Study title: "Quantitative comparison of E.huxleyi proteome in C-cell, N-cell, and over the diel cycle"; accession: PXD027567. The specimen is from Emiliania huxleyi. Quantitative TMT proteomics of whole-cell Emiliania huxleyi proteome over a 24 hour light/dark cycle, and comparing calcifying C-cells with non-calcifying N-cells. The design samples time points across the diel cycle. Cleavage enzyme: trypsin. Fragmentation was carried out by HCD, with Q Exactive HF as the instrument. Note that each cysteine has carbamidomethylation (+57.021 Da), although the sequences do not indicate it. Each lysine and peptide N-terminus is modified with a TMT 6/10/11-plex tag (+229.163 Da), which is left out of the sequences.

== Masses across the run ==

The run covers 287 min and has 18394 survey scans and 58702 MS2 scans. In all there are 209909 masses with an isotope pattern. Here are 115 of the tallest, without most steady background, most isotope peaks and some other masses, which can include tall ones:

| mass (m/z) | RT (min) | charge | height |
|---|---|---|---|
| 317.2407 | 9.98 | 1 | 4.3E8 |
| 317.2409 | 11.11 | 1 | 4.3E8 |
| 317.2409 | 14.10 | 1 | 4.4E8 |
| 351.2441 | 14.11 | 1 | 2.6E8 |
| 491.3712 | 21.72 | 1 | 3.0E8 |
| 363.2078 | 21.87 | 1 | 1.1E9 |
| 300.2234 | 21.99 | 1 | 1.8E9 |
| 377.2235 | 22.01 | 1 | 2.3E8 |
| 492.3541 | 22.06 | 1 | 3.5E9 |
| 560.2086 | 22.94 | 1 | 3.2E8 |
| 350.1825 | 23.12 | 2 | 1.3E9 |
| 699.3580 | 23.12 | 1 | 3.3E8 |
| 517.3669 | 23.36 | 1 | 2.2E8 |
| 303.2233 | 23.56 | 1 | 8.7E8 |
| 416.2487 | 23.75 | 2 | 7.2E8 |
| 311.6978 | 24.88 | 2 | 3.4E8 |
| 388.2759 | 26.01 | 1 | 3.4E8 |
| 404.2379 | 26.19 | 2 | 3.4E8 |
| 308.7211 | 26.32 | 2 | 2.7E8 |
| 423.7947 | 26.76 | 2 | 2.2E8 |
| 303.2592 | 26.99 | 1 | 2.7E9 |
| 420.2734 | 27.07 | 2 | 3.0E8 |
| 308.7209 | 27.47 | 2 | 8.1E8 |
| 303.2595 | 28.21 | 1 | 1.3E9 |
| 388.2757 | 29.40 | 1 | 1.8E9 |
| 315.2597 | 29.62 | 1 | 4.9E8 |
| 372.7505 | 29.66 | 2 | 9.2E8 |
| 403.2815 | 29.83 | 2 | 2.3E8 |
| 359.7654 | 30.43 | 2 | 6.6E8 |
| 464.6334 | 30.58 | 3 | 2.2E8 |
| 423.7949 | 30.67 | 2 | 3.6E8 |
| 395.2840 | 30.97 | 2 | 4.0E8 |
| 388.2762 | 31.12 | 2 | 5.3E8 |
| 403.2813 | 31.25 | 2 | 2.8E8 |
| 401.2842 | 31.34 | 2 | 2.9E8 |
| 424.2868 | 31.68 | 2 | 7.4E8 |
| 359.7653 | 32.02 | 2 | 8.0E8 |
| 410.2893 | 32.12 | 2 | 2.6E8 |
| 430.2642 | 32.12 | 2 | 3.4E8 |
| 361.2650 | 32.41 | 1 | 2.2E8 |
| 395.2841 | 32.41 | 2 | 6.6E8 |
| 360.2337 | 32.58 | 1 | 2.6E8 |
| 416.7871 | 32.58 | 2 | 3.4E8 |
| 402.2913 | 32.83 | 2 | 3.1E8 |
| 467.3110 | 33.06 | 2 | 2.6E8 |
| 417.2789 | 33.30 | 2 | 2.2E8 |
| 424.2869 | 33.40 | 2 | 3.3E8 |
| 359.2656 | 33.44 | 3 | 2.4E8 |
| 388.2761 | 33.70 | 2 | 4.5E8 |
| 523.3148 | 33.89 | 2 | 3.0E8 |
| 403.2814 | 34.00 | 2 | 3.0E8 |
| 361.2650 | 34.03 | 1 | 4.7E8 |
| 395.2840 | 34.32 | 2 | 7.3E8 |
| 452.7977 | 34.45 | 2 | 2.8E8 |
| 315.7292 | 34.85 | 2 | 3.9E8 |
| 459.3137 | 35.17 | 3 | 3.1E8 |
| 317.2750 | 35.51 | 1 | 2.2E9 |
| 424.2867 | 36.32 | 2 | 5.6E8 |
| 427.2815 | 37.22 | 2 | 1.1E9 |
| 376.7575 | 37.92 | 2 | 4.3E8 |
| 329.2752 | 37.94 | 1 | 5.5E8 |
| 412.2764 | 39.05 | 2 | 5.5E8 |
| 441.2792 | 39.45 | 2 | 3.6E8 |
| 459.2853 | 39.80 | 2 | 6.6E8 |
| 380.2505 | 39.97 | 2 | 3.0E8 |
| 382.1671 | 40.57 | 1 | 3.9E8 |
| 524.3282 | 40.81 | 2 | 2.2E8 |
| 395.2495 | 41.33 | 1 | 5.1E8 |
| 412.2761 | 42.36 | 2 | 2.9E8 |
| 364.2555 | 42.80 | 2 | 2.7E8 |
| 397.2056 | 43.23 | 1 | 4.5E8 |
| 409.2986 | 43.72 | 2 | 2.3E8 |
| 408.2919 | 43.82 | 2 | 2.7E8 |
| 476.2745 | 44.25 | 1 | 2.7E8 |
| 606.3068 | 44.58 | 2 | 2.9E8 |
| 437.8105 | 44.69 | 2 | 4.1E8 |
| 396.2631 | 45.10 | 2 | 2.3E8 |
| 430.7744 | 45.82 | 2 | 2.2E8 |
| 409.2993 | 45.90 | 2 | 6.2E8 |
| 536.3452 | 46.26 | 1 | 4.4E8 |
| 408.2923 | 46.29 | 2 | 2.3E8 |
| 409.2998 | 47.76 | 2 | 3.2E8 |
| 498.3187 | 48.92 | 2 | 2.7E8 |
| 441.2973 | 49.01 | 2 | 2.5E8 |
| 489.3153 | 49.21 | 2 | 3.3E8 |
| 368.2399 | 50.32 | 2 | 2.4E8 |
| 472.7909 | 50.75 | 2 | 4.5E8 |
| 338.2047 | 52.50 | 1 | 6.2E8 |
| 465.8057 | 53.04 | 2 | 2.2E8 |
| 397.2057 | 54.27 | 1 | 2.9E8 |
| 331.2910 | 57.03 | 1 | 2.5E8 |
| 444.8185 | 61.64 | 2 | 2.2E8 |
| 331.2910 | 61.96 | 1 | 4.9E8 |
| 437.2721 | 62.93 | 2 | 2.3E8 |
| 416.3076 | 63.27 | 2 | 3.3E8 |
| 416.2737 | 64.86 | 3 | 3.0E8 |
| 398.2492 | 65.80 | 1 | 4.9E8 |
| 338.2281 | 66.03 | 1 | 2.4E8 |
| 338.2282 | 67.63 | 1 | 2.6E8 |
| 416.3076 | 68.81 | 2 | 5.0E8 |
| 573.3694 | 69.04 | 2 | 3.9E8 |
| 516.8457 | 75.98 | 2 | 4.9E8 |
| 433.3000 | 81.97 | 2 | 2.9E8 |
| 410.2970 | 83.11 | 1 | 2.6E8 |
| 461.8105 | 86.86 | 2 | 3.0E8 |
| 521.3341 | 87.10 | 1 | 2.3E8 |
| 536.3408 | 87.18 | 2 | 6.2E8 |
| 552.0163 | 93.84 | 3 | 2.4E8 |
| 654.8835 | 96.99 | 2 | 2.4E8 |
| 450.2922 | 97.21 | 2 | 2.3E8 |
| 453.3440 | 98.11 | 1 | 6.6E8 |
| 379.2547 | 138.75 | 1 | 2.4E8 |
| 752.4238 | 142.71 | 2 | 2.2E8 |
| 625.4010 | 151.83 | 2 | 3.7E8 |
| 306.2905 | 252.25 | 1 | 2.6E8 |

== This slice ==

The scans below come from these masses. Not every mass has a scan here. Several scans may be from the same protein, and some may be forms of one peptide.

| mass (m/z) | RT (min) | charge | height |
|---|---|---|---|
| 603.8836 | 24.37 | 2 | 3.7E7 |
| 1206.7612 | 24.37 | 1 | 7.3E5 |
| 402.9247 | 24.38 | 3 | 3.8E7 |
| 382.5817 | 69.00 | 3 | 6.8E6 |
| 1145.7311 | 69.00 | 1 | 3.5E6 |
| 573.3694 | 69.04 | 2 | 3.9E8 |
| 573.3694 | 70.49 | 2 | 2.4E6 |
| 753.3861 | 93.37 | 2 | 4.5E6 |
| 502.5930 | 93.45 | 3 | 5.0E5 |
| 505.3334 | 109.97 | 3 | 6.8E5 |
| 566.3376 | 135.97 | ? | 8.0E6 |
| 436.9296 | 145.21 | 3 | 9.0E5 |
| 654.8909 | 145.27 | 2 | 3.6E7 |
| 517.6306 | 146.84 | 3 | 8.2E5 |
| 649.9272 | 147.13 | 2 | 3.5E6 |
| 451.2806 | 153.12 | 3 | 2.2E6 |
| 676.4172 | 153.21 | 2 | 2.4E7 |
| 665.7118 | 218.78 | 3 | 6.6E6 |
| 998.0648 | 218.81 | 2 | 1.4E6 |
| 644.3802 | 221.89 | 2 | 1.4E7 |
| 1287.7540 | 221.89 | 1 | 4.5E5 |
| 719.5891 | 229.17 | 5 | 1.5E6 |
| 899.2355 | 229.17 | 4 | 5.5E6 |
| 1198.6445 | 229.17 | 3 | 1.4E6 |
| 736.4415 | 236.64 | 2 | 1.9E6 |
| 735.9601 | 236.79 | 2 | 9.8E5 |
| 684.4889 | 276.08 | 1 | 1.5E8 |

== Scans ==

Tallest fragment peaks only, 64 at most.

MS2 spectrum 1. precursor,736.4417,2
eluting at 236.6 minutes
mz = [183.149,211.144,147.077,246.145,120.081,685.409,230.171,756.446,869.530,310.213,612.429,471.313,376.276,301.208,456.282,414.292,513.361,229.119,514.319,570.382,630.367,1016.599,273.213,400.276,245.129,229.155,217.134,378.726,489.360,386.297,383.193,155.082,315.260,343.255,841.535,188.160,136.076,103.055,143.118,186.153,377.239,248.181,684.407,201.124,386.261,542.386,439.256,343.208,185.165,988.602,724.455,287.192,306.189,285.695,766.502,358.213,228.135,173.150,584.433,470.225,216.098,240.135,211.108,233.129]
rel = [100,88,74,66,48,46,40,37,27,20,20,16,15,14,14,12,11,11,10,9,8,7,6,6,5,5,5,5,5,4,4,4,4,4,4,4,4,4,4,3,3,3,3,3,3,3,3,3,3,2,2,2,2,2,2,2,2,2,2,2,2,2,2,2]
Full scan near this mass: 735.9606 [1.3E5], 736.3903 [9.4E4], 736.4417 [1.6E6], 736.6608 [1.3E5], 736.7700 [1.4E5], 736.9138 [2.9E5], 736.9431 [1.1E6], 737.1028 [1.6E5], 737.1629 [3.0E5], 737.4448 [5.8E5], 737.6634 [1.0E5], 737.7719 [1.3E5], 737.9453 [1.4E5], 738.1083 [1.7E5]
Ions assigned: 120.081 -> F immonium; 147.077 -> y1; 183.149 -> int. PI-28; 211.144 -> int. PI; 217.134 -> int. FP-28; 228.135 -> y2-18; 229.119 -> y2-17; 230.171 -> intact tag; 245.129 -> int. FP; 246.145 -> y2; 273.213 -> a1; 301.208 -> b1; 310.213 -> int. PIV; 358.213 -> int. LFP; 386.297 -> a2; 414.292 -> b2; 439.256 -> y4-17; 456.282 -> y4; 471.313 -> b3; 542.386 -> a4; 570.382 -> b4; 685.409 -> b5; 756.446 -> b6; 841.535 -> a7; 869.530 -> b7; 988.602 -> a8; 1016.599 -> b8
Suggested sequence: ALGVDALFPIVQ - 99%
From: Light harvesting protein (Lhcf29, R1D667)

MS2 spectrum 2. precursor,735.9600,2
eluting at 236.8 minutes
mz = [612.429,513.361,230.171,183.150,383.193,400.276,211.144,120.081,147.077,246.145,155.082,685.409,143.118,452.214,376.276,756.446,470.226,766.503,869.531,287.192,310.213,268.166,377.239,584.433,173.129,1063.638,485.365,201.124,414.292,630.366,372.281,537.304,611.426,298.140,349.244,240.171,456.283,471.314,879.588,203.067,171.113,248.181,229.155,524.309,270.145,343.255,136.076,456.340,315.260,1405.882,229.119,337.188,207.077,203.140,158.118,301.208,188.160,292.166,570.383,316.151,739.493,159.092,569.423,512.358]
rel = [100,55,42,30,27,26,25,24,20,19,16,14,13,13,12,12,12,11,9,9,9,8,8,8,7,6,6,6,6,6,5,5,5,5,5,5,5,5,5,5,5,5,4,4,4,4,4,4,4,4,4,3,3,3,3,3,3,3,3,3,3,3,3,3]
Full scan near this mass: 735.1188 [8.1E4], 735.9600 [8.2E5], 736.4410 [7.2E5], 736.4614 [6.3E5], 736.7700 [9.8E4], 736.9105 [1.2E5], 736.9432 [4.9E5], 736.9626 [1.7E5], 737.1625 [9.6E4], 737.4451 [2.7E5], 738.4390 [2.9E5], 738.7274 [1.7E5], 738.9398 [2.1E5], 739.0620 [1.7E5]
Ions assigned: none
Suggested sequence: no confident match

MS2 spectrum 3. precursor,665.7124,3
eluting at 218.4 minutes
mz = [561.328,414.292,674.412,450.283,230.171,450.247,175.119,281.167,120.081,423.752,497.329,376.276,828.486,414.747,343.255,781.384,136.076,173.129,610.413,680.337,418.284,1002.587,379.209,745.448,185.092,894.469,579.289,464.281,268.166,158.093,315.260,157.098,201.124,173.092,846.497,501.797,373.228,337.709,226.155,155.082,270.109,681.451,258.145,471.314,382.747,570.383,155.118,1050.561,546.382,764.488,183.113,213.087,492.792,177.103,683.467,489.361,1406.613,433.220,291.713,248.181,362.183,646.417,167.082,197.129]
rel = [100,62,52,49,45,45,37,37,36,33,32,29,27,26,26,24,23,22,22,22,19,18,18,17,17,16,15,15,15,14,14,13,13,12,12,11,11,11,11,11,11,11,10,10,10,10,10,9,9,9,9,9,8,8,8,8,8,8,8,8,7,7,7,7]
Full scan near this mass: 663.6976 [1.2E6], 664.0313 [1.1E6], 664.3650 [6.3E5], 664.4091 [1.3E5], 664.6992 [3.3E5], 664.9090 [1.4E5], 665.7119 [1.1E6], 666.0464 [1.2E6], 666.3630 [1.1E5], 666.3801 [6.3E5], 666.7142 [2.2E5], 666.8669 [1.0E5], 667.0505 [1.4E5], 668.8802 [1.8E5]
Ions assigned: 120.081 -> F immonium; 155.082 -> int. AT-18; 157.098 -> int. VG; 158.093 -> y1-17; 173.092 -> int. AT; 173.129 -> int. TV-28; 175.119 -> y1; 183.113 -> int. TV-18; 201.124 -> int. TV; 230.171 -> intact tag; 258.145 -> int. TVG; 315.260 -> a1; 343.255 -> b1; 362.183 -> y3-17; 379.209 -> y3; 414.292 -> b2; 433.220 -> y4-17; 450.247 -> y4; 497.329 -> b3-64; 561.328 -> b3; 579.289 -> y5; 610.413 -> b4-64; 646.417 -> a4; 674.412 -> b4; 680.337 -> y6; 681.451 -> b5-64; 745.448 -> b5; 781.384 -> y7; 828.486 -> b6-18; 846.497 -> b6; 894.469 -> y8; 1002.587 -> b8; 1050.561 -> y10
Suggested sequence: IAM[Oxidation]LATVGVLTTEAGFR - 99%
From: Light harvesting protein (Lhcf29, R1D667)

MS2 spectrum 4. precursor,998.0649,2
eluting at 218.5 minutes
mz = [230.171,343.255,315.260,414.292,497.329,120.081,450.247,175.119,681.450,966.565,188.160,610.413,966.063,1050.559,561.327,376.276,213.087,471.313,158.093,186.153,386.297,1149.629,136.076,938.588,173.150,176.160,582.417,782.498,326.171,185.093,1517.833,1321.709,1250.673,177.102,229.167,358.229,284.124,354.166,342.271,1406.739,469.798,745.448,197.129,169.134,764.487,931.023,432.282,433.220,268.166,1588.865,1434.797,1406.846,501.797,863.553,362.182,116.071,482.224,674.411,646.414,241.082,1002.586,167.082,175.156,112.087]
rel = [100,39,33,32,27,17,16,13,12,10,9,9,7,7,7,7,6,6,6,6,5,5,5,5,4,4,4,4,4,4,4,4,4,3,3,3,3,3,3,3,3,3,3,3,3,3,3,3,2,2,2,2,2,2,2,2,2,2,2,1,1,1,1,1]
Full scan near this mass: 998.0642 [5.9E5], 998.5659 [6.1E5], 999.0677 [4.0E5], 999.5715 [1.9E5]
Same neutral mass as scan 3, at another charge and at about the same time. Shared peaks include that scan's b2, b3, b4, b5, b8, y1, y4 and y10.
Ions assigned: 112.087 -> R-17 immonium; 120.081 -> F immonium; 158.093 -> y1-17; 175.119 -> y1; 230.171 -> intact tag; 315.260 -> a1; 343.255 -> b1; 362.182 -> y3-17; 386.297 -> a2; 414.292 -> b2; 433.220 -> y4-17; 450.247 -> y4; 497.329 -> b3-64; 561.327 -> b3; 610.413 -> b4-64; 646.414 -> a4; 674.411 -> b4; 681.450 -> b5-64; 745.448 -> b5; 782.498 -> b6-64; 938.588 -> b8-64; 966.063 -> p-64(2+); 966.565 -> p-64(2+)+i; 1002.586 -> b8; 1050.559 -> y10; 1149.629 -> y11; 1250.673 -> y12; 1321.709 -> y13; 1434.797 -> y14; 1517.833 -> y15-64; 1588.865 -> y16-64
Suggested sequence: IAM[Oxidation]LATVGVLTTEAGFR - 99%
From: Light harvesting protein (Lhcf29, R1D667)

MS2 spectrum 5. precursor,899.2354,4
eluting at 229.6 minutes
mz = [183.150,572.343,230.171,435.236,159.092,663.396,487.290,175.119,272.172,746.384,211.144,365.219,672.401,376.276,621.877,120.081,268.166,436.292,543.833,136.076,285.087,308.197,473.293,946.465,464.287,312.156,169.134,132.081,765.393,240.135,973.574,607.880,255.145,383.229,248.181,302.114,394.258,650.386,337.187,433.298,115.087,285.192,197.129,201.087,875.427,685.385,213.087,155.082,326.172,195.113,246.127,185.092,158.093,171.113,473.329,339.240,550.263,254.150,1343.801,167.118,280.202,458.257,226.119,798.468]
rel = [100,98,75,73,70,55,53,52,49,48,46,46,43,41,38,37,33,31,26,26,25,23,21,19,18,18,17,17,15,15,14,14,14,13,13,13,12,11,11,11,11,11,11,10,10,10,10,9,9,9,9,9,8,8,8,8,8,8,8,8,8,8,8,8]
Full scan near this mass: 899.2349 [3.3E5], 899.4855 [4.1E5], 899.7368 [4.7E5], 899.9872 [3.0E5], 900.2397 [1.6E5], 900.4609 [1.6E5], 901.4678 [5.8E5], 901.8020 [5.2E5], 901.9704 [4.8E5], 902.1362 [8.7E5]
Ions assigned: 136.076 -> Y immonium; 158.093 -> y1-17; 159.092 -> W immonium; 167.118 -> int. PP-28; 169.134 -> int. PV-28; 171.113 -> int. IG; 175.119 -> y1; 183.150 -> int. PL-28; 185.092 -> int. DP-28; 195.113 -> int. PP; 197.129 -> int. PV; 201.087 -> int. AE; 211.144 -> int. PL; 213.087 -> int. DP; 230.171 -> intact tag; 255.145 -> y2-17; 268.166 -> int. PLG; 272.172 -> y2; 302.114 -> int. WD; 308.197 -> int. PPL; 312.156 -> int. PVD; 326.172 -> int. DPL; 365.219 -> int. PPLG; 394.258 -> b3(2+); 435.236 -> y3; 464.287 -> int. PPLGV; 487.290 -> b5(2+); 543.833 -> b6(2+); 550.263 -> y4; 572.343 -> b7(2+); 621.877 -> b8(2+); 663.396 -> b9-18(2+); 672.401 -> b9(2+); 746.384 -> y6; 875.427 -> y7; 946.465 -> y8; 973.574 -> b5; 1343.801 -> b9
Suggested sequence: KAEGEIGVTPPLGVWDPLGCLAEPVDYPR - 90%
From: Light harvesting protein (Lhcf29, R1D667)

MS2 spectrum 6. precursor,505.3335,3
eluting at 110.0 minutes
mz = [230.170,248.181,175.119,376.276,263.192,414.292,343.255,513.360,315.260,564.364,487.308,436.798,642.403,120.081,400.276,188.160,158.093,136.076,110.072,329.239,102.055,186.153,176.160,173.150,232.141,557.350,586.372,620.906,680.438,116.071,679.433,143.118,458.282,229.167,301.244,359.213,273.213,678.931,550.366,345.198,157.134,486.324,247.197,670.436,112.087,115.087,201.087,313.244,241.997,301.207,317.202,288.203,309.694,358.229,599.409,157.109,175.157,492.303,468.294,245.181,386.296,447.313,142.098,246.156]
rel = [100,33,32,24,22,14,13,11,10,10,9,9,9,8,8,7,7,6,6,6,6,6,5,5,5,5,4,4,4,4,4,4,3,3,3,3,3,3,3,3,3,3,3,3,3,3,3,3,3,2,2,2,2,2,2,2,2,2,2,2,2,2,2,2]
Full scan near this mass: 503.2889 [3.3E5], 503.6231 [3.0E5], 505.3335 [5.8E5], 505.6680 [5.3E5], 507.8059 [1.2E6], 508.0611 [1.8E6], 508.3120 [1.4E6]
Ions assigned: 102.055 -> E immonium; 112.087 -> R-17 immonium; 157.109 -> y1-18; 158.093 -> y1-17; 175.119 -> y1; 230.170 -> intact tag; 315.260 -> a1; 343.255 -> b1; 386.296 -> a2; 414.292 -> b2; 436.798 -> y6(2+); 486.324 -> int. AGK; 513.360 -> b3; 564.364 -> b7(2+); 586.372 -> y9(2+); 599.409 -> int. AGKL; 620.906 -> b8(2+); 642.403 -> b4; 670.436 -> b9(2+)
Suggested sequence: IAVEAGKLVR - 99%
From: Histone H2B (EMIHUDRAFT_114964, R1ECB0)

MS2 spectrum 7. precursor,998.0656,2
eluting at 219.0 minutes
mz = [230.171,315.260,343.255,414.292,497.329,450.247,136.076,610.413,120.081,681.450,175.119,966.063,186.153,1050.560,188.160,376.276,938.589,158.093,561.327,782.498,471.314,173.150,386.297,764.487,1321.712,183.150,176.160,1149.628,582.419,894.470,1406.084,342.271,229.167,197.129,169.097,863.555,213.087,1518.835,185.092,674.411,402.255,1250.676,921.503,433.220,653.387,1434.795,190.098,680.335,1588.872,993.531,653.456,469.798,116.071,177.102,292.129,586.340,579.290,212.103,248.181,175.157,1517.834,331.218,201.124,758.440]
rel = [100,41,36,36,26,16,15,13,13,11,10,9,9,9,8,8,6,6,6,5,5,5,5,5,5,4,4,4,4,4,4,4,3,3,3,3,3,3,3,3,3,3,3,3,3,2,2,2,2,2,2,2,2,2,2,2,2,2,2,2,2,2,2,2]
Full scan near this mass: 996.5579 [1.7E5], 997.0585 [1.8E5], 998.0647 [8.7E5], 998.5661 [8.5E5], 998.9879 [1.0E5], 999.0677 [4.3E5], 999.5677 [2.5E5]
Same neutral mass as scan 3, at another charge. The peaks in common include scan 3's b3, b4, y1, y4, y5, y6, y8 and y10.
Ions assigned: 120.081 -> F immonium; 158.093 -> y1-17; 175.119 -> y1; 230.171 -> intact tag; 315.260 -> a1; 343.255 -> b1; 386.297 -> a2; 414.292 -> b2; 433.220 -> y4-17; 450.247 -> y4; 497.329 -> b3-64; 561.327 -> b3; 579.290 -> y5; 610.413 -> b4-64; 674.411 -> b4; 680.335 -> y6; 681.450 -> b5-64; 782.498 -> b6-64; 894.470 -> y8; 938.589 -> b8-64; 966.063 -> p-64(2+); 993.531 -> y9; 1050.560 -> y10; 1149.628 -> y11; 1250.676 -> y12; 1321.712 -> y13; 1434.795 -> y14; 1517.834 -> y15-64; 1518.835 -> y15-64+i; 1588.872 -> y16-64
Suggested sequence: IAM[Oxidation]LATVGVLTTEAGFR - 99%
From: Light harvesting protein (Lhcf29, R1D667)

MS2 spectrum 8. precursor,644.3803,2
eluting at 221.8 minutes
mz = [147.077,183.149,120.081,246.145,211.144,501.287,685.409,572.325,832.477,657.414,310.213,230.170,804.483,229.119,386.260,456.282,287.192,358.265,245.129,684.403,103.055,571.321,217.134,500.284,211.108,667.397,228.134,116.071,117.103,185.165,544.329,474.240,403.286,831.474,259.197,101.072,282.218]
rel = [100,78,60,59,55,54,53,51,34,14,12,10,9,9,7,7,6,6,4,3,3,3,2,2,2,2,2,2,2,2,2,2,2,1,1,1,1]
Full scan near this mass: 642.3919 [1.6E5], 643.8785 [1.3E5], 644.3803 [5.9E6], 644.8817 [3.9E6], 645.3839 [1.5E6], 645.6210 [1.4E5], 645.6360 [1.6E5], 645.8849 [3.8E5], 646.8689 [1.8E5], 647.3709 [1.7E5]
Relative to scan 1, the neutral mass is about 184.12 Da lighter. Recurring here: that scan's y1, y2 and y4. Moved by the same mass: that scan's b3 to 287.192 (b1 here), b4 to 386.260 (b2 here), b5 to 501.287 (b3 here), b6 to 572.325 (b4 here), b7 to 685.409 (b5 here).
Ions assigned: 101.072 -> Q immonium; 120.081 -> F immonium; 147.077 -> y1; 183.149 -> int. PI-28; 211.144 -> int. PI; 217.134 -> int. FP-28; 228.134 -> y2-18; 229.119 -> y2-17; 230.170 -> intact tag; 245.129 -> int. FP; 246.145 -> y2; 259.197 -> a1; 287.192 -> b1; 310.213 -> int. PIV; 358.265 -> a2; 386.260 -> b2; 456.282 -> y4; 501.287 -> b3; 544.329 -> a4; 572.325 -> b4; 657.414 -> a5; 667.397 -> b5-18; 685.409 -> b5; 804.483 -> a6; 832.477 -> b6
Suggested sequence: GVDALFPIVQ - 99%
From: Light harvesting protein (Lhcf29, R1D667)

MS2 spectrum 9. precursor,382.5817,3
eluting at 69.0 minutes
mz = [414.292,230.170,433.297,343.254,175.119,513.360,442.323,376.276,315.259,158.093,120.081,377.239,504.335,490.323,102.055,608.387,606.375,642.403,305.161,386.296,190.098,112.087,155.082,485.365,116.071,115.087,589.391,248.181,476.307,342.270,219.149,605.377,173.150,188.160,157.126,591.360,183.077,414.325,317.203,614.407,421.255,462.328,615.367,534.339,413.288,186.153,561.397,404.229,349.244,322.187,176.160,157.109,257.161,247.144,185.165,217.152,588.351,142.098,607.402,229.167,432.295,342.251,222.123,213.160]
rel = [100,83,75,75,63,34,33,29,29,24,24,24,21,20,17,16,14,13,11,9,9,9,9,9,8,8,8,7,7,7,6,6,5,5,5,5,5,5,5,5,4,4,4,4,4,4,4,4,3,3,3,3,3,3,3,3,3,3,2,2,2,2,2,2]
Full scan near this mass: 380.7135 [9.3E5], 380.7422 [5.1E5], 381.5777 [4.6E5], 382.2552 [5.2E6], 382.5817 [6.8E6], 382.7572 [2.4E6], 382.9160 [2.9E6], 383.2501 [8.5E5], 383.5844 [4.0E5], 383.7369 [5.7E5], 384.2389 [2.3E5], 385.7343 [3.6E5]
Against scan 6, the neutral mass is about 368.26 Da lighter. Recurring here: that scan's b1, b2, b3 and b4.
Ions assigned: 102.055 -> E immonium; 217.152 -> y2(2+); 230.170 -> intact tag; 315.259 -> a1; 343.254 -> b1; 376.276 -> y1; 386.296 -> a2; 414.292 -> b2; 433.297 -> y2; 485.365 -> a3; 504.335 -> y3; 513.360 -> b3; 614.407 -> a4; 615.367 -> y4-18; 642.403 -> b4
Suggested sequence: IAVEAGK - 95%
From: Histone H2B (EMIHUDRAFT_114964, R1ECB0)

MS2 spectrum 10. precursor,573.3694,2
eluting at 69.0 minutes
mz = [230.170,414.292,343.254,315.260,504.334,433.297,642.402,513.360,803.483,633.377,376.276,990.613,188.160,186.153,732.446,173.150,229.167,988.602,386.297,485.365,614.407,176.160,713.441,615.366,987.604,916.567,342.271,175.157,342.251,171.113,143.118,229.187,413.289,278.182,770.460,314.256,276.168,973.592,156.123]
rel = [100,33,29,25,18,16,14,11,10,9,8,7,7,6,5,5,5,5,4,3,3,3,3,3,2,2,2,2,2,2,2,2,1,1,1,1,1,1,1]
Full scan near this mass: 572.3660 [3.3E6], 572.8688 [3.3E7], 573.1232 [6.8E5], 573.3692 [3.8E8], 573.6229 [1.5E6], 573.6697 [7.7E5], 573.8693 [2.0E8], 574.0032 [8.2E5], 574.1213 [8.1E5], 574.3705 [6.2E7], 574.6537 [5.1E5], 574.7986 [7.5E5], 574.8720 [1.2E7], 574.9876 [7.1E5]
The same neutral mass as scan 9, in a different charge state and at about the same time. Shared peaks include that scan's b1, b2, b3, b4, y1, y2 and y3.
Ions assigned: 143.118 -> int. AV-28; 171.113 -> int. AV; 230.170 -> intact tag; 315.260 -> a1; 343.254 -> b1; 376.276 -> y1; 386.297 -> a2; 414.292 -> b2; 433.297 -> y2; 485.365 -> a3; 504.334 -> y3; 513.360 -> b3; 614.407 -> a4; 615.366 -> y4-18; 633.377 -> y4; 642.402 -> b4; 713.441 -> b5; 732.446 -> y5; 770.460 -> b6; 803.483 -> y6
Suggested sequence: IAVEAGK - 99%
From: Histone H2B (EMIHUDRAFT_114964, R1ECB0)

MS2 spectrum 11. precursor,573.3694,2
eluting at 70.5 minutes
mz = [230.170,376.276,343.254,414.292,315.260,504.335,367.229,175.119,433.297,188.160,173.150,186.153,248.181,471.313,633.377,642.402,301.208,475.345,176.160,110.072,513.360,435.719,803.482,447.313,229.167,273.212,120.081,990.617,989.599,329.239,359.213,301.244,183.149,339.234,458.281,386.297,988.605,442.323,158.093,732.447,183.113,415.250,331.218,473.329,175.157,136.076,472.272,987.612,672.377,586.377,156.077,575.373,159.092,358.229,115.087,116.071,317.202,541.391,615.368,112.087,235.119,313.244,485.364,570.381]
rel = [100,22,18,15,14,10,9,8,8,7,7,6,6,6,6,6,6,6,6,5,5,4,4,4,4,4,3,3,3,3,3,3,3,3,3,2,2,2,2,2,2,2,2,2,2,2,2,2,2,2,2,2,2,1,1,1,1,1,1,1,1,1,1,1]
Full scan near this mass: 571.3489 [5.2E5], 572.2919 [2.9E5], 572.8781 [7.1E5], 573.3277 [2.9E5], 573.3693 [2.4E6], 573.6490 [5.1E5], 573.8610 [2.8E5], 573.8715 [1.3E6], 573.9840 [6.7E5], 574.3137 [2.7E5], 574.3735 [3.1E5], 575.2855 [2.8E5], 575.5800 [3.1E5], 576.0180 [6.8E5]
The same precursor as scan 10. Shared peaks include that scan's b3, b4, y1, y2, y3, y4, y5 and y6.
Ions assigned: 230.170 -> intact tag; 315.260 -> a1; 343.254 -> b1; 376.276 -> y1; 386.297 -> a2; 414.292 -> b2; 433.297 -> y2; 485.364 -> a3; 504.335 -> y3; 513.360 -> b3; 615.368 -> y4-18; 633.377 -> y4; 642.402 -> b4; 732.447 -> y5; 803.482 -> y6
Suggested sequence: IAVEAGK - 99%
From: Histone H2B (EMIHUDRAFT_114964, R1ECB0)

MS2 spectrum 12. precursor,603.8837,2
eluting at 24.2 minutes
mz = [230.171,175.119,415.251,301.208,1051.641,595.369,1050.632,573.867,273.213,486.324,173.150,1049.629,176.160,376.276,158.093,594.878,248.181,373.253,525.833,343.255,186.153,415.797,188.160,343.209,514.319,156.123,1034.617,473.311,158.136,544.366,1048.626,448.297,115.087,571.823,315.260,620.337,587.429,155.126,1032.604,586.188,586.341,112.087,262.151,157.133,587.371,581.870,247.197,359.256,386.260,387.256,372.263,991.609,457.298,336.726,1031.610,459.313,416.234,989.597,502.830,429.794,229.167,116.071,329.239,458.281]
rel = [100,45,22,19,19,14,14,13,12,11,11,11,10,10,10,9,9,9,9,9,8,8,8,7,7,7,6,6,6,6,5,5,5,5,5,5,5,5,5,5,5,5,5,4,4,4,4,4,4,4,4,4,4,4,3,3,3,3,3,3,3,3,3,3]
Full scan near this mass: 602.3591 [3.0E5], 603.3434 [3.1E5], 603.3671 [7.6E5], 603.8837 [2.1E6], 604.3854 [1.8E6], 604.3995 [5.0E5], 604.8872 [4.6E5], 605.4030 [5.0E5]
Ions assigned: 112.087 -> R-17 immonium; 158.093 -> y1-17; 175.119 -> y1; 230.171 -> intact tag; 262.151 -> y2; 429.794 -> b4(2+); 473.311 -> b5(2+); 587.429 -> b1; 594.878 -> p-18(2+); 595.369 -> p-17(2+); 620.337 -> y6
Suggested sequence: KGTLSSR - 90%
From: Histone H2B (EMIHUDRAFT_114964, R1ECB0)

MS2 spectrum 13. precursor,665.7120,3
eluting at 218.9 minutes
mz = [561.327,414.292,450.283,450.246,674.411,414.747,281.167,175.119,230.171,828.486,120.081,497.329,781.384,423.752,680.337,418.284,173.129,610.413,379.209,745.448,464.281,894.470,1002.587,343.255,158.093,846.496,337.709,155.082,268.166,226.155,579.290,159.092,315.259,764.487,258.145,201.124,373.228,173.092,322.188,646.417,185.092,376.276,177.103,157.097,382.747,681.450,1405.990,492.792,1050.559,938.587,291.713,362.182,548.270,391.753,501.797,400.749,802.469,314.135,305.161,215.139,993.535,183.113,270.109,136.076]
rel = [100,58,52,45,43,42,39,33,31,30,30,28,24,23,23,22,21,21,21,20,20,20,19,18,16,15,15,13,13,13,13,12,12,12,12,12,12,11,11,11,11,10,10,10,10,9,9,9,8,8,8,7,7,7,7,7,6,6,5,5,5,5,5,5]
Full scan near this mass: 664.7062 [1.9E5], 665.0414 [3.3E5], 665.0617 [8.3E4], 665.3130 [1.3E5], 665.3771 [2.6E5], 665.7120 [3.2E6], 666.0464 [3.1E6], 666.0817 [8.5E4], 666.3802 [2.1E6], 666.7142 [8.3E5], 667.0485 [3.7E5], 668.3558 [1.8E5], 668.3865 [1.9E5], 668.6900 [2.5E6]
The same neutral mass as scan 4, at another charge and at about the same time. Recurring here: scan 4's b2, b3, b4, b5, b8, y1, y4 and y10.
Ions assigned: 120.081 -> F immonium; 155.082 -> int. AT-18; 157.097 -> int. VG; 158.093 -> y1-17; 173.092 -> int. AT; 173.129 -> int. TV-28; 175.119 -> y1; 183.113 -> int. TV-18; 201.124 -> int. TV; 215.139 -> int. LT; 230.171 -> intact tag; 258.145 -> int. TVG; 305.161 -> y2-17; 315.259 -> a1; 322.188 -> y2; 343.255 -> b1; 362.182 -> y3-17; 379.209 -> y3; 414.292 -> b2; 450.246 -> y4; 497.329 -> b3-64; 561.327 -> b3; 579.290 -> y5; 610.413 -> b4-64; 646.417 -> a4; 674.411 -> b4; 680.337 -> y6; 681.450 -> b5-64; 745.448 -> b5; 781.384 -> y7; 828.486 -> b6-18; 846.496 -> b6; 894.470 -> y8; 938.587 -> b8-64; 993.535 -> y9; 1002.587 -> b8; 1050.559 -> y10
Suggested sequence: IAM[Oxidation]LATVGVLTTEAGFR - 99%
From: Light harvesting protein (Lhcf29, R1D667)

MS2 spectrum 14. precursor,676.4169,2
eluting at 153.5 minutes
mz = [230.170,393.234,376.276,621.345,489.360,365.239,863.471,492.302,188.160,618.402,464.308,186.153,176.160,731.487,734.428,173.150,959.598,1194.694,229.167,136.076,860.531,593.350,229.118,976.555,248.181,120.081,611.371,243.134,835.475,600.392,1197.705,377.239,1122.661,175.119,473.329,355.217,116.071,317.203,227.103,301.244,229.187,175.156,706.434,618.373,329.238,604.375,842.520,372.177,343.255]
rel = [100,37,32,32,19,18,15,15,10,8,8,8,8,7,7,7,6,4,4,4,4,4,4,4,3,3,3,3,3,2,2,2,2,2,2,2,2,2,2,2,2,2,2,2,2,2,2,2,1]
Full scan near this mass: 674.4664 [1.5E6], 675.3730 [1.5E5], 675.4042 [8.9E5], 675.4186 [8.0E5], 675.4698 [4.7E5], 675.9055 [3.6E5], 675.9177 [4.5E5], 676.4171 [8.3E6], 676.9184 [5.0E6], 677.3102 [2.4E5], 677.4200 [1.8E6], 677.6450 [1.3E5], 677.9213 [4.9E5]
Ions assigned: 136.076 -> Y immonium; 229.118 -> int. VE; 230.170 -> intact tag; 243.134 -> int. EL; 365.239 -> a1; 372.177 -> int. ELE; 376.276 -> y1; 393.234 -> b1; 464.308 -> a2; 489.360 -> y2; 492.302 -> b2; 593.350 -> a3; 600.392 -> y3-18; 618.402 -> y3; 621.345 -> b3; 706.434 -> a4; 731.487 -> y4; 734.428 -> b4; 835.475 -> a5; 842.520 -> y5-18; 860.531 -> y5; 863.471 -> b5; 959.598 -> y6; 976.555 -> b6
Suggested sequence: YVELEIK - 99%
From: Light harvesting protein (Lhcf29, R1D667)

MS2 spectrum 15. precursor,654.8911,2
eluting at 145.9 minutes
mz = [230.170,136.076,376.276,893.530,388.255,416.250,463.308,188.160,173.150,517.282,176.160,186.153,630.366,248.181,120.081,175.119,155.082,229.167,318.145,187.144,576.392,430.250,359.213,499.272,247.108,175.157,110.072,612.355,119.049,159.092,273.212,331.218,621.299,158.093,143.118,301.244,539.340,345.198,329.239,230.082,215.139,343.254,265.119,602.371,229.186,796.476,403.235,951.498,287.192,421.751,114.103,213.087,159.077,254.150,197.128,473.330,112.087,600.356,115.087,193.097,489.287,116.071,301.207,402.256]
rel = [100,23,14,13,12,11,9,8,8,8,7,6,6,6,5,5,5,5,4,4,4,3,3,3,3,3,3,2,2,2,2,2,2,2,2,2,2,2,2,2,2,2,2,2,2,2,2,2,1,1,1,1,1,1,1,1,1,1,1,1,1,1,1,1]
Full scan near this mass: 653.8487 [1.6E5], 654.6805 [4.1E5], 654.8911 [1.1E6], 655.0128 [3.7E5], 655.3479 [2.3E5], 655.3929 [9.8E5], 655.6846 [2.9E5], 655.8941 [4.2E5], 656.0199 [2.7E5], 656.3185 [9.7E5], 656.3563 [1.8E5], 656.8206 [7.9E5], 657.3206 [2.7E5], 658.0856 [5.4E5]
Ions assigned: 136.076 -> Y immonium; 159.092 -> W immonium; 230.170 -> intact tag; 318.145 -> int. PGY; 376.276 -> y1; 388.255 -> a1; 416.250 -> b1; 463.308 -> y2; 576.392 -> y3; 796.476 -> y5; 893.530 -> y6
Suggested sequence: WPGYLSK - 95%
From: Light harvesting protein (Lhcf29, R1D667)

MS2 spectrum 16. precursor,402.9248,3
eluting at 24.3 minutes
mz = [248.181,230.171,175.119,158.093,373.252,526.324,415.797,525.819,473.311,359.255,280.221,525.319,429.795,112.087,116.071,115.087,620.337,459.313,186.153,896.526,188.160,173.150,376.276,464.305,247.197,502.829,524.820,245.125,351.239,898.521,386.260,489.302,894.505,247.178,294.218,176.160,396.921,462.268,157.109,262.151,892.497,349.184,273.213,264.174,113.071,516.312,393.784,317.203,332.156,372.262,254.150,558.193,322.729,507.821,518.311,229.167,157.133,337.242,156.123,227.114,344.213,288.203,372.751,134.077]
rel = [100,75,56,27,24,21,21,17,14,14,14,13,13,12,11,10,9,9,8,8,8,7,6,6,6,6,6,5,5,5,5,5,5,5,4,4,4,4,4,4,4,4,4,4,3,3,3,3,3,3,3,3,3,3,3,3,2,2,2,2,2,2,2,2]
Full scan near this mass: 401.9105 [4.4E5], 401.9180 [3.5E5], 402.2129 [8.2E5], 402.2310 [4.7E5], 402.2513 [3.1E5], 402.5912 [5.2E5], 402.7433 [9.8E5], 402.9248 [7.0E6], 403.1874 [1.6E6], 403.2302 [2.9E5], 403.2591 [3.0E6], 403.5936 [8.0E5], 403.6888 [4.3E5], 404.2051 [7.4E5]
Same neutral mass as scan 12, at another charge and at about the same time. Shared peaks include that scan's b4(2+), b5(2+), y1, y2 and y6.
Ions assigned: 112.087 -> R-17 immonium; 157.109 -> y1-18; 158.093 -> y1-17; 175.119 -> y1; 230.171 -> intact tag; 245.125 -> y2-17; 262.151 -> y2; 294.218 -> b1(2+); 322.729 -> b2(2+); 332.156 -> y3-17; 349.184 -> y3; 373.252 -> b3(2+); 396.921 -> p-18(3+); 429.795 -> b4(2+); 462.268 -> y4; 464.305 -> b5-18(2+); 473.311 -> b5(2+); 507.821 -> b6-18(2+); 620.337 -> y6
Suggested sequence: KGTLSSR - 99%
From: Histone H2B (EMIHUDRAFT_114964, R1ECB0)

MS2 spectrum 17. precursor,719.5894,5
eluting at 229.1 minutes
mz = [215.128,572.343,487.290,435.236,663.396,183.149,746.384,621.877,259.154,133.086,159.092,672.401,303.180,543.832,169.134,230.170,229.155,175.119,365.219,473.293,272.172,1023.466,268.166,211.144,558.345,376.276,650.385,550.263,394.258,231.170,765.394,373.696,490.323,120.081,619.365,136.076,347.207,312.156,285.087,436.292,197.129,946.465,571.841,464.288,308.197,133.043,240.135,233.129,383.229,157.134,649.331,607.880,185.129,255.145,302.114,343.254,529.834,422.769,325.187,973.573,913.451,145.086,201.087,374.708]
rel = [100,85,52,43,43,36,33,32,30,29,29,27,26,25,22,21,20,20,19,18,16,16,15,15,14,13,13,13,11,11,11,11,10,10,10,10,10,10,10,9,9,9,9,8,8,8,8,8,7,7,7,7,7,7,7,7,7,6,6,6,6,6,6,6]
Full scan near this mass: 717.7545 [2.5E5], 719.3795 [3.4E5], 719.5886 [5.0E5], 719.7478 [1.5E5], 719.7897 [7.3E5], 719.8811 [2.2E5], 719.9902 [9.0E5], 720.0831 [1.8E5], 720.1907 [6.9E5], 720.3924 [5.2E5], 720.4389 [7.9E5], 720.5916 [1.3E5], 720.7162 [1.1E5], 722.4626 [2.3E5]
The same neutral mass as scan 5, at another charge and at about the same time. Shared peaks include that scan's b8(2+), b9(2+), y1, y2, y3, y4, y6 and y8.
Ions assigned: 133.043 -> C(cam) immonium; 136.076 -> Y immonium; 157.134 -> int. LA-28; 159.092 -> W immonium; 169.134 -> int. PV-28; 175.119 -> y1; 183.149 -> int. PL-28; 185.129 -> int. LA; 197.129 -> int. PV; 201.087 -> int. AE; 211.144 -> int. PL; 230.170 -> intact tag; 255.145 -> y2-17; 268.166 -> int. PLG; 272.172 -> y2; 302.114 -> int. WD; 308.197 -> int. PPL; 312.156 -> int. PVD; 365.219 -> int. PPLG; 373.696 -> y6(2+); 394.258 -> b3(2+); 422.769 -> b4(2+); 435.236 -> y3; 464.288 -> int. PPLGV; 487.290 -> b5(2+); 543.832 -> b6(2+); 550.263 -> y4; 572.343 -> b7(2+); 621.877 -> b8(2+); 649.331 -> y5; 663.396 -> b9-18(2+); 672.401 -> b9(2+); 746.384 -> y6; 946.465 -> y8; 973.573 -> b5
Suggested sequence: KAEGEIGVTPPLGVWDPLGCLAEPVDYPR - 99%
From: Light harvesting protein (Lhcf29, R1D667)

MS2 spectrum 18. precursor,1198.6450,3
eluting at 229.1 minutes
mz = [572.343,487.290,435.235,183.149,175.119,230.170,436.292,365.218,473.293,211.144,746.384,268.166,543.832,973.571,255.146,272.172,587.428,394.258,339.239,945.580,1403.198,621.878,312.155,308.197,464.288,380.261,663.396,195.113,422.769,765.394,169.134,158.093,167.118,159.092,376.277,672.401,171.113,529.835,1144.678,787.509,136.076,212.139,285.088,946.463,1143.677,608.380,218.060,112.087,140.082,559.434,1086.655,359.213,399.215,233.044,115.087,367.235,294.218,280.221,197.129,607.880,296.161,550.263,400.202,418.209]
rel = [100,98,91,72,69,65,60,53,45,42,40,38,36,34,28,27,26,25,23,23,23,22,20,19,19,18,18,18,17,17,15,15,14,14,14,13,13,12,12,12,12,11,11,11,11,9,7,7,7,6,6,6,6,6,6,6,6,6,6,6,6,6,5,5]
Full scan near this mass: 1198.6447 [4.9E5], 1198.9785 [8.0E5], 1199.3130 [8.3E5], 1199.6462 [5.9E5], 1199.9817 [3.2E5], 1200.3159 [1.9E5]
The same neutral mass as scan 5, in a different charge state and at about the same time. The peaks in common include scan 5's b8(2+), b9(2+), y1, y2, y3, y4, y6 and y8.
Ions assigned: 112.087 -> R-17 immonium; 136.076 -> Y immonium; 158.093 -> y1-17; 159.092 -> W immonium; 167.118 -> int. PP-28; 169.134 -> int. PV-28; 171.113 -> int. IG; 175.119 -> y1; 183.149 -> int. PL-28; 195.113 -> int. PP; 197.129 -> int. PV; 211.144 -> int. PL; 218.060 -> int. GC; 230.170 -> intact tag; 255.146 -> y2-17; 268.166 -> int. PLG; 272.172 -> y2; 294.218 -> b1(2+); 296.161 -> int. TPP; 308.197 -> int. PPL; 312.155 -> int. PVD; 365.218 -> int. PPLG; 367.235 -> int. PLGV; 394.258 -> b3(2+); 418.209 -> y3-17; 422.769 -> b4(2+); 435.235 -> y3; 464.288 -> int. PPLGV; 487.290 -> b5(2+); 543.832 -> b6(2+); 550.263 -> y4; 559.434 -> a1; 572.343 -> b7(2+); 587.428 -> b1; 621.878 -> b8(2+); 663.396 -> b9-18(2+); 672.401 -> b9(2+); 746.384 -> y6; 787.509 -> b3; 945.580 -> a5; 946.463 -> y8; 973.571 -> b5; 1086.655 -> b6; 1143.677 -> b7; 1144.678 -> b7+i
Suggested sequence: KAEGEIGVTPPLGVWDPLGCLAEPVDYPR - 99%
From: Light harvesting protein (Lhcf29, R1D667)

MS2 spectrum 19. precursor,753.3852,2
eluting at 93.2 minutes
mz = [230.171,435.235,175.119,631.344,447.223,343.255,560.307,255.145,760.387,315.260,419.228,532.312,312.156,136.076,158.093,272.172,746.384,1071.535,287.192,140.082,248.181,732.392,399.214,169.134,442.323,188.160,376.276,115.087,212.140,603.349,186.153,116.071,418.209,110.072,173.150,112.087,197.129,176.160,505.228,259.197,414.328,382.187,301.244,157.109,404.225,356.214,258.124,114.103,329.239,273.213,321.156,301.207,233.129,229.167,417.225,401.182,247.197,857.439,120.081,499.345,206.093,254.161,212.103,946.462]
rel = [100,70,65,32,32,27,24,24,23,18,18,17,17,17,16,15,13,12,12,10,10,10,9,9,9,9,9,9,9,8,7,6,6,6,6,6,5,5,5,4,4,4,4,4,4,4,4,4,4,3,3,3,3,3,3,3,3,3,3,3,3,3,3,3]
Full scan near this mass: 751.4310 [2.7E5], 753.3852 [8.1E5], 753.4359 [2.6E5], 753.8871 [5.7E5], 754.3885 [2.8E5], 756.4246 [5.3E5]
Compared with scan 17, this peptide measures about 2088.15 Da lighter. Shared peaks include that scan's y1, y2, y3, y6 and y8.
Ions assigned: 112.087 -> R-17 immonium; 136.076 -> Y immonium; 157.109 -> y1-18; 158.093 -> y1-17; 169.134 -> int. PV-28; 175.119 -> y1; 197.129 -> int. PV; 230.171 -> intact tag; 254.161 -> y2-18; 255.145 -> y2-17; 259.197 -> a1; 272.172 -> y2; 287.192 -> b1; 312.156 -> int. PVD; 417.225 -> y3-18; 418.209 -> y3-17; 419.228 -> a2; 435.235 -> y3; 447.223 -> b2; 532.312 -> a3; 560.307 -> b3; 603.349 -> a4; 631.344 -> b4; 732.392 -> a5; 746.384 -> y6; 760.387 -> b5; 857.439 -> b6; 946.462 -> y8; 1071.535 -> b8
Suggested sequence: GCLAEPVDYPR - 99%
From: Light harvesting protein (Lhcf29, R1D667)

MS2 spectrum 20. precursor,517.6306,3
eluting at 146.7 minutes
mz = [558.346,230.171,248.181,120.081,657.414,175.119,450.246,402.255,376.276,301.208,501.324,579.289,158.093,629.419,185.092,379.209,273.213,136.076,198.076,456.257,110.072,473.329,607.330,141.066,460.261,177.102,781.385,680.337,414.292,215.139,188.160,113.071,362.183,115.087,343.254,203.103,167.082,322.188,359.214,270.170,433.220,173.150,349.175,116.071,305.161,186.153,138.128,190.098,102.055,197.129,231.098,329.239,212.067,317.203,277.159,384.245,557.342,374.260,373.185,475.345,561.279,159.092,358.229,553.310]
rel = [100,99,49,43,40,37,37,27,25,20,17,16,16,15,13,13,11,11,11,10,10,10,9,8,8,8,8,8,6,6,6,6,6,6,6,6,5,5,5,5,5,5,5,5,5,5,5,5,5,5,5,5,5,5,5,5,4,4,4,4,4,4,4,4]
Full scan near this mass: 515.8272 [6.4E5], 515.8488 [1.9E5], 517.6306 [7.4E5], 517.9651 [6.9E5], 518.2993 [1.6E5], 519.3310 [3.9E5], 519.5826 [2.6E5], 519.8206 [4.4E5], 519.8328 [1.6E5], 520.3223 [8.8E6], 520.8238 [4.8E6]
Against scan 13, the neutral mass is about 444.24 Da lighter. The peaks in common include that scan's y1, y2, y3, y4, y5, y6 and y7. Shifted by that mass: that scan's b5 to 301.208 (b1 here), b6 to 402.255 (b2 here), b8 to 558.346 (b4 here).
Ions assigned: 102.055 -> E immonium; 120.081 -> F immonium; 158.093 -> y1-17; 175.119 -> y1; 185.092 -> int. TT-18; 197.129 -> int. LT-18; 203.103 -> int. TT; 215.139 -> int. LT; 230.171 -> intact tag; 231.098 -> int. TE; 273.213 -> a1; 301.208 -> b1; 305.161 -> y2-17; 322.188 -> y2; 362.183 -> y3-17; 374.260 -> a2; 379.209 -> y3; 384.245 -> b2-18; 402.255 -> b2; 433.220 -> y4-17; 450.246 -> y4; 473.329 -> a3; 501.324 -> b3; 558.346 -> b4; 561.279 -> y5-18; 579.289 -> y5; 629.419 -> a5; 657.414 -> b5; 680.337 -> y6; 781.385 -> y7
Suggested sequence: ATVGVLTTEAGFR - 99%
From: Light harvesting protein (Lhcf29, R1D667)

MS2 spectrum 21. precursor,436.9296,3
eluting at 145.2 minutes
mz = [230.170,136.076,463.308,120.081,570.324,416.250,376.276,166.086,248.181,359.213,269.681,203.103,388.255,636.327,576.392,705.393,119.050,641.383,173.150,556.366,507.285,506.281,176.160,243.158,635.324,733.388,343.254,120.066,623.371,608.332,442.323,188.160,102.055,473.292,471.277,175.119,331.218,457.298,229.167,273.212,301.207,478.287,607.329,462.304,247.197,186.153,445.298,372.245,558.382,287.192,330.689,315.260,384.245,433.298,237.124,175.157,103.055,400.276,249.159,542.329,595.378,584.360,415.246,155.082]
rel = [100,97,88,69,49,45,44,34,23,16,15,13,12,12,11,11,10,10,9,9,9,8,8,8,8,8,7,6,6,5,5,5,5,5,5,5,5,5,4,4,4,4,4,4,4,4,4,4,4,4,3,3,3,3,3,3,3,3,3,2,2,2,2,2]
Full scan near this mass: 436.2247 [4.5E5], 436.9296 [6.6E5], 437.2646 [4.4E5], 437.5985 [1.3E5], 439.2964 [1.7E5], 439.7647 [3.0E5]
Same neutral mass as scan 15, in a different charge state. Recurring here: that scan's b1, y1, y2 and y3.
Ions assigned: 136.076 -> Y immonium; 155.082 -> int. PG; 230.170 -> intact tag; 376.276 -> y1; 388.255 -> a1; 416.250 -> b1; 445.298 -> y2-18; 463.308 -> y2; 542.329 -> a3; 558.382 -> y3-18; 570.324 -> b3; 576.392 -> y3; 705.393 -> a4; 733.388 -> b4
Suggested sequence: WPGYLSK - 95%
From: Light harvesting protein (Lhcf29, R1D667)

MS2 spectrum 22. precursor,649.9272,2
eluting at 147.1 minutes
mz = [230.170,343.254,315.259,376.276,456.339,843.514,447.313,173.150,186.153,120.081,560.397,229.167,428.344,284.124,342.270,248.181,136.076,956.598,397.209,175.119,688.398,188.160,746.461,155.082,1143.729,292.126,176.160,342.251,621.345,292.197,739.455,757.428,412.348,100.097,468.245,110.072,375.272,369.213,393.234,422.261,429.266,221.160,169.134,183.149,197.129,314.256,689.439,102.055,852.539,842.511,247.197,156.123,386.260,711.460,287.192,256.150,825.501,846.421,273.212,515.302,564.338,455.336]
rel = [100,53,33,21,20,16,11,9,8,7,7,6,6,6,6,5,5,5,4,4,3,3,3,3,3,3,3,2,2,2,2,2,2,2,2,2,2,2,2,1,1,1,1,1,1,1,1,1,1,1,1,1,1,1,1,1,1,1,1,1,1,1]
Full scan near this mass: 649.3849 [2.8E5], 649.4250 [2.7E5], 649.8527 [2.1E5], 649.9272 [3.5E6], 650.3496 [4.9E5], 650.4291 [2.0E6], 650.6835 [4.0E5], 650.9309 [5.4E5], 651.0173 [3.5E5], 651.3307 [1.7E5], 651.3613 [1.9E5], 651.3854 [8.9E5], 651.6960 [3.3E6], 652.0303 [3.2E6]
Ions assigned: 102.055 -> E immonium; 155.082 -> int. PG; 230.170 -> intact tag; 284.124 -> int. PGE; 315.259 -> a1; 343.254 -> b1; 376.276 -> y1; 397.209 -> int. LPGE; 422.261 -> y6(2+); 428.344 -> a2; 447.313 -> y2; 456.339 -> b2; 468.245 -> int. PGELA; 560.397 -> y3; 689.439 -> y4; 711.460 -> a5; 739.455 -> b5; 746.461 -> y5; 825.501 -> y6-18; 843.514 -> y6; 852.539 -> b6; 956.598 -> y7
Suggested sequence: ILPGELAK - 99%
From: Histone H2B (EMIHUDRAFT_114964, R1ECB0)

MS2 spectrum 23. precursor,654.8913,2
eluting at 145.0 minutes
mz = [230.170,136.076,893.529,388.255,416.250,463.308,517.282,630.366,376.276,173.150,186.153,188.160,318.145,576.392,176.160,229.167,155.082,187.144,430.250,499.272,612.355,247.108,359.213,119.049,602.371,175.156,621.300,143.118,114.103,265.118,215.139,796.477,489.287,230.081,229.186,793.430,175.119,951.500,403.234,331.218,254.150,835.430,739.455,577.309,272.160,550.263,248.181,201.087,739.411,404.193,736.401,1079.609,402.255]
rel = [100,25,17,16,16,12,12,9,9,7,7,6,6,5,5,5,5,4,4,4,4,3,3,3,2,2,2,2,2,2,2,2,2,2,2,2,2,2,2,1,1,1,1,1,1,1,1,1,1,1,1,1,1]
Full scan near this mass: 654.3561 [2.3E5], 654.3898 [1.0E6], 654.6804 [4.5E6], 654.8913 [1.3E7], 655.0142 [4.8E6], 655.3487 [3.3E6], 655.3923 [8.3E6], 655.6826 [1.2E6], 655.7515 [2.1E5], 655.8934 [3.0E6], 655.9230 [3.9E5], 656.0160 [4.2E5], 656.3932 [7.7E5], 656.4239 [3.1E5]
Same precursor as scan 15. Shared peaks include that scan's b1, y1, y2, y3, y5 and y6.
Ions assigned: 136.076 -> Y immonium; 230.170 -> intact tag; 318.145 -> int. PGY; 376.276 -> y1; 388.255 -> a1; 416.250 -> b1; 463.308 -> y2; 576.392 -> y3; 739.455 -> y4; 796.477 -> y5; 893.529 -> y6
Suggested sequence: WPGYLSK - 99%
From: Light harvesting protein (Lhcf29, R1D667)

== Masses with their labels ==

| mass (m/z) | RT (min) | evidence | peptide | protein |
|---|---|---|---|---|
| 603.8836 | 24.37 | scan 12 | KGTLSSR | Histone H2B (R1ECB0) |
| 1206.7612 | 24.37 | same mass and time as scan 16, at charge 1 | KGTLSSR | Histone H2B (R1ECB0) |
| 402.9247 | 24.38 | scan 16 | KGTLSSR | Histone H2B (R1ECB0) |
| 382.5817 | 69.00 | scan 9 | IAVEAGK | Histone H2B (R1ECB0) |
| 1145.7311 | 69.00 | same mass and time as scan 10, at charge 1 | IAVEAGK | Histone H2B (R1ECB0) |
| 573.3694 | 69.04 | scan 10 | IAVEAGK | Histone H2B (R1ECB0) |
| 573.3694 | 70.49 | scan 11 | IAVEAGK | Histone H2B (R1ECB0) |
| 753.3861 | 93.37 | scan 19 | GCLAEPVDYPR | Lhcf29 |
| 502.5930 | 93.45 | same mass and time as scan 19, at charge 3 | GCLAEPVDYPR | Lhcf29 |
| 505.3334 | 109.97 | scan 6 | IAVEAGKLVR | Histone H2B (R1ECB0) |
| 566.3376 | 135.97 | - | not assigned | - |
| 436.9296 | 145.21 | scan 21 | WPGYLSK | Lhcf29 |
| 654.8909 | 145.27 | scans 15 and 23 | WPGYLSK | Lhcf29 |
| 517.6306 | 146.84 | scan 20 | ATVGVLTTEAGFR | Lhcf29 |
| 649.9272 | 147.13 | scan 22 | ILPGELAK | Histone H2B (R1ECB0) |
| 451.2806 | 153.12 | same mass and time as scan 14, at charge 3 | YVELEIK | Lhcf29 |
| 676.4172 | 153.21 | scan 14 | YVELEIK | Lhcf29 |
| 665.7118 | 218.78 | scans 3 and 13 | IAM[Oxidation]LATVGVLTTEAGFR | Lhcf29 |
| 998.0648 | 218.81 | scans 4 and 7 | IAM[Oxidation]LATVGVLTTEAGFR | Lhcf29 |
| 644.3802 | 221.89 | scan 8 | GVDALFPIVQ | Lhcf29 |
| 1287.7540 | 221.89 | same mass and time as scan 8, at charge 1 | GVDALFPIVQ | Lhcf29 |
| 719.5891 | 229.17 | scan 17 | KAEGEIGVTPPLGVWDPLGCLAEPVDYPR | Lhcf29 |
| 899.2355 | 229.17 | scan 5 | KAEGEIGVTPPLGVWDPLGCLAEPVDYPR | Lhcf29 |
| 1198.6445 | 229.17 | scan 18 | KAEGEIGVTPPLGVWDPLGCLAEPVDYPR | Lhcf29 |
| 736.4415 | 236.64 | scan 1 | ALGVDALFPIVQ | Lhcf29 |
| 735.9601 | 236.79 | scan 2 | not assigned | - |
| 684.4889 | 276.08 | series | likely an ethoxylated polymer, one of a series 44.026 Da apart in neutral mass | - |

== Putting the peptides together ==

- Scans 1, 3, 4, 5, 7, 8, 13, 14, 15, 17, 18, 19, 20, 21 and 23: 8 peptides of Light harvesting protein (Lhcf29, R1D667). These scans cover residues 29-57, 63-69, 73-96 and 187-198 of its 198 residues.
- Scans 6, 9, 10, 11, 12, 16 and 22: 4 peptides of Histone H2B (EMIHUDRAFT_114964, R1ECB0). These scans cover residues 68-77, 81-87 and 96-103 of its 120 residues.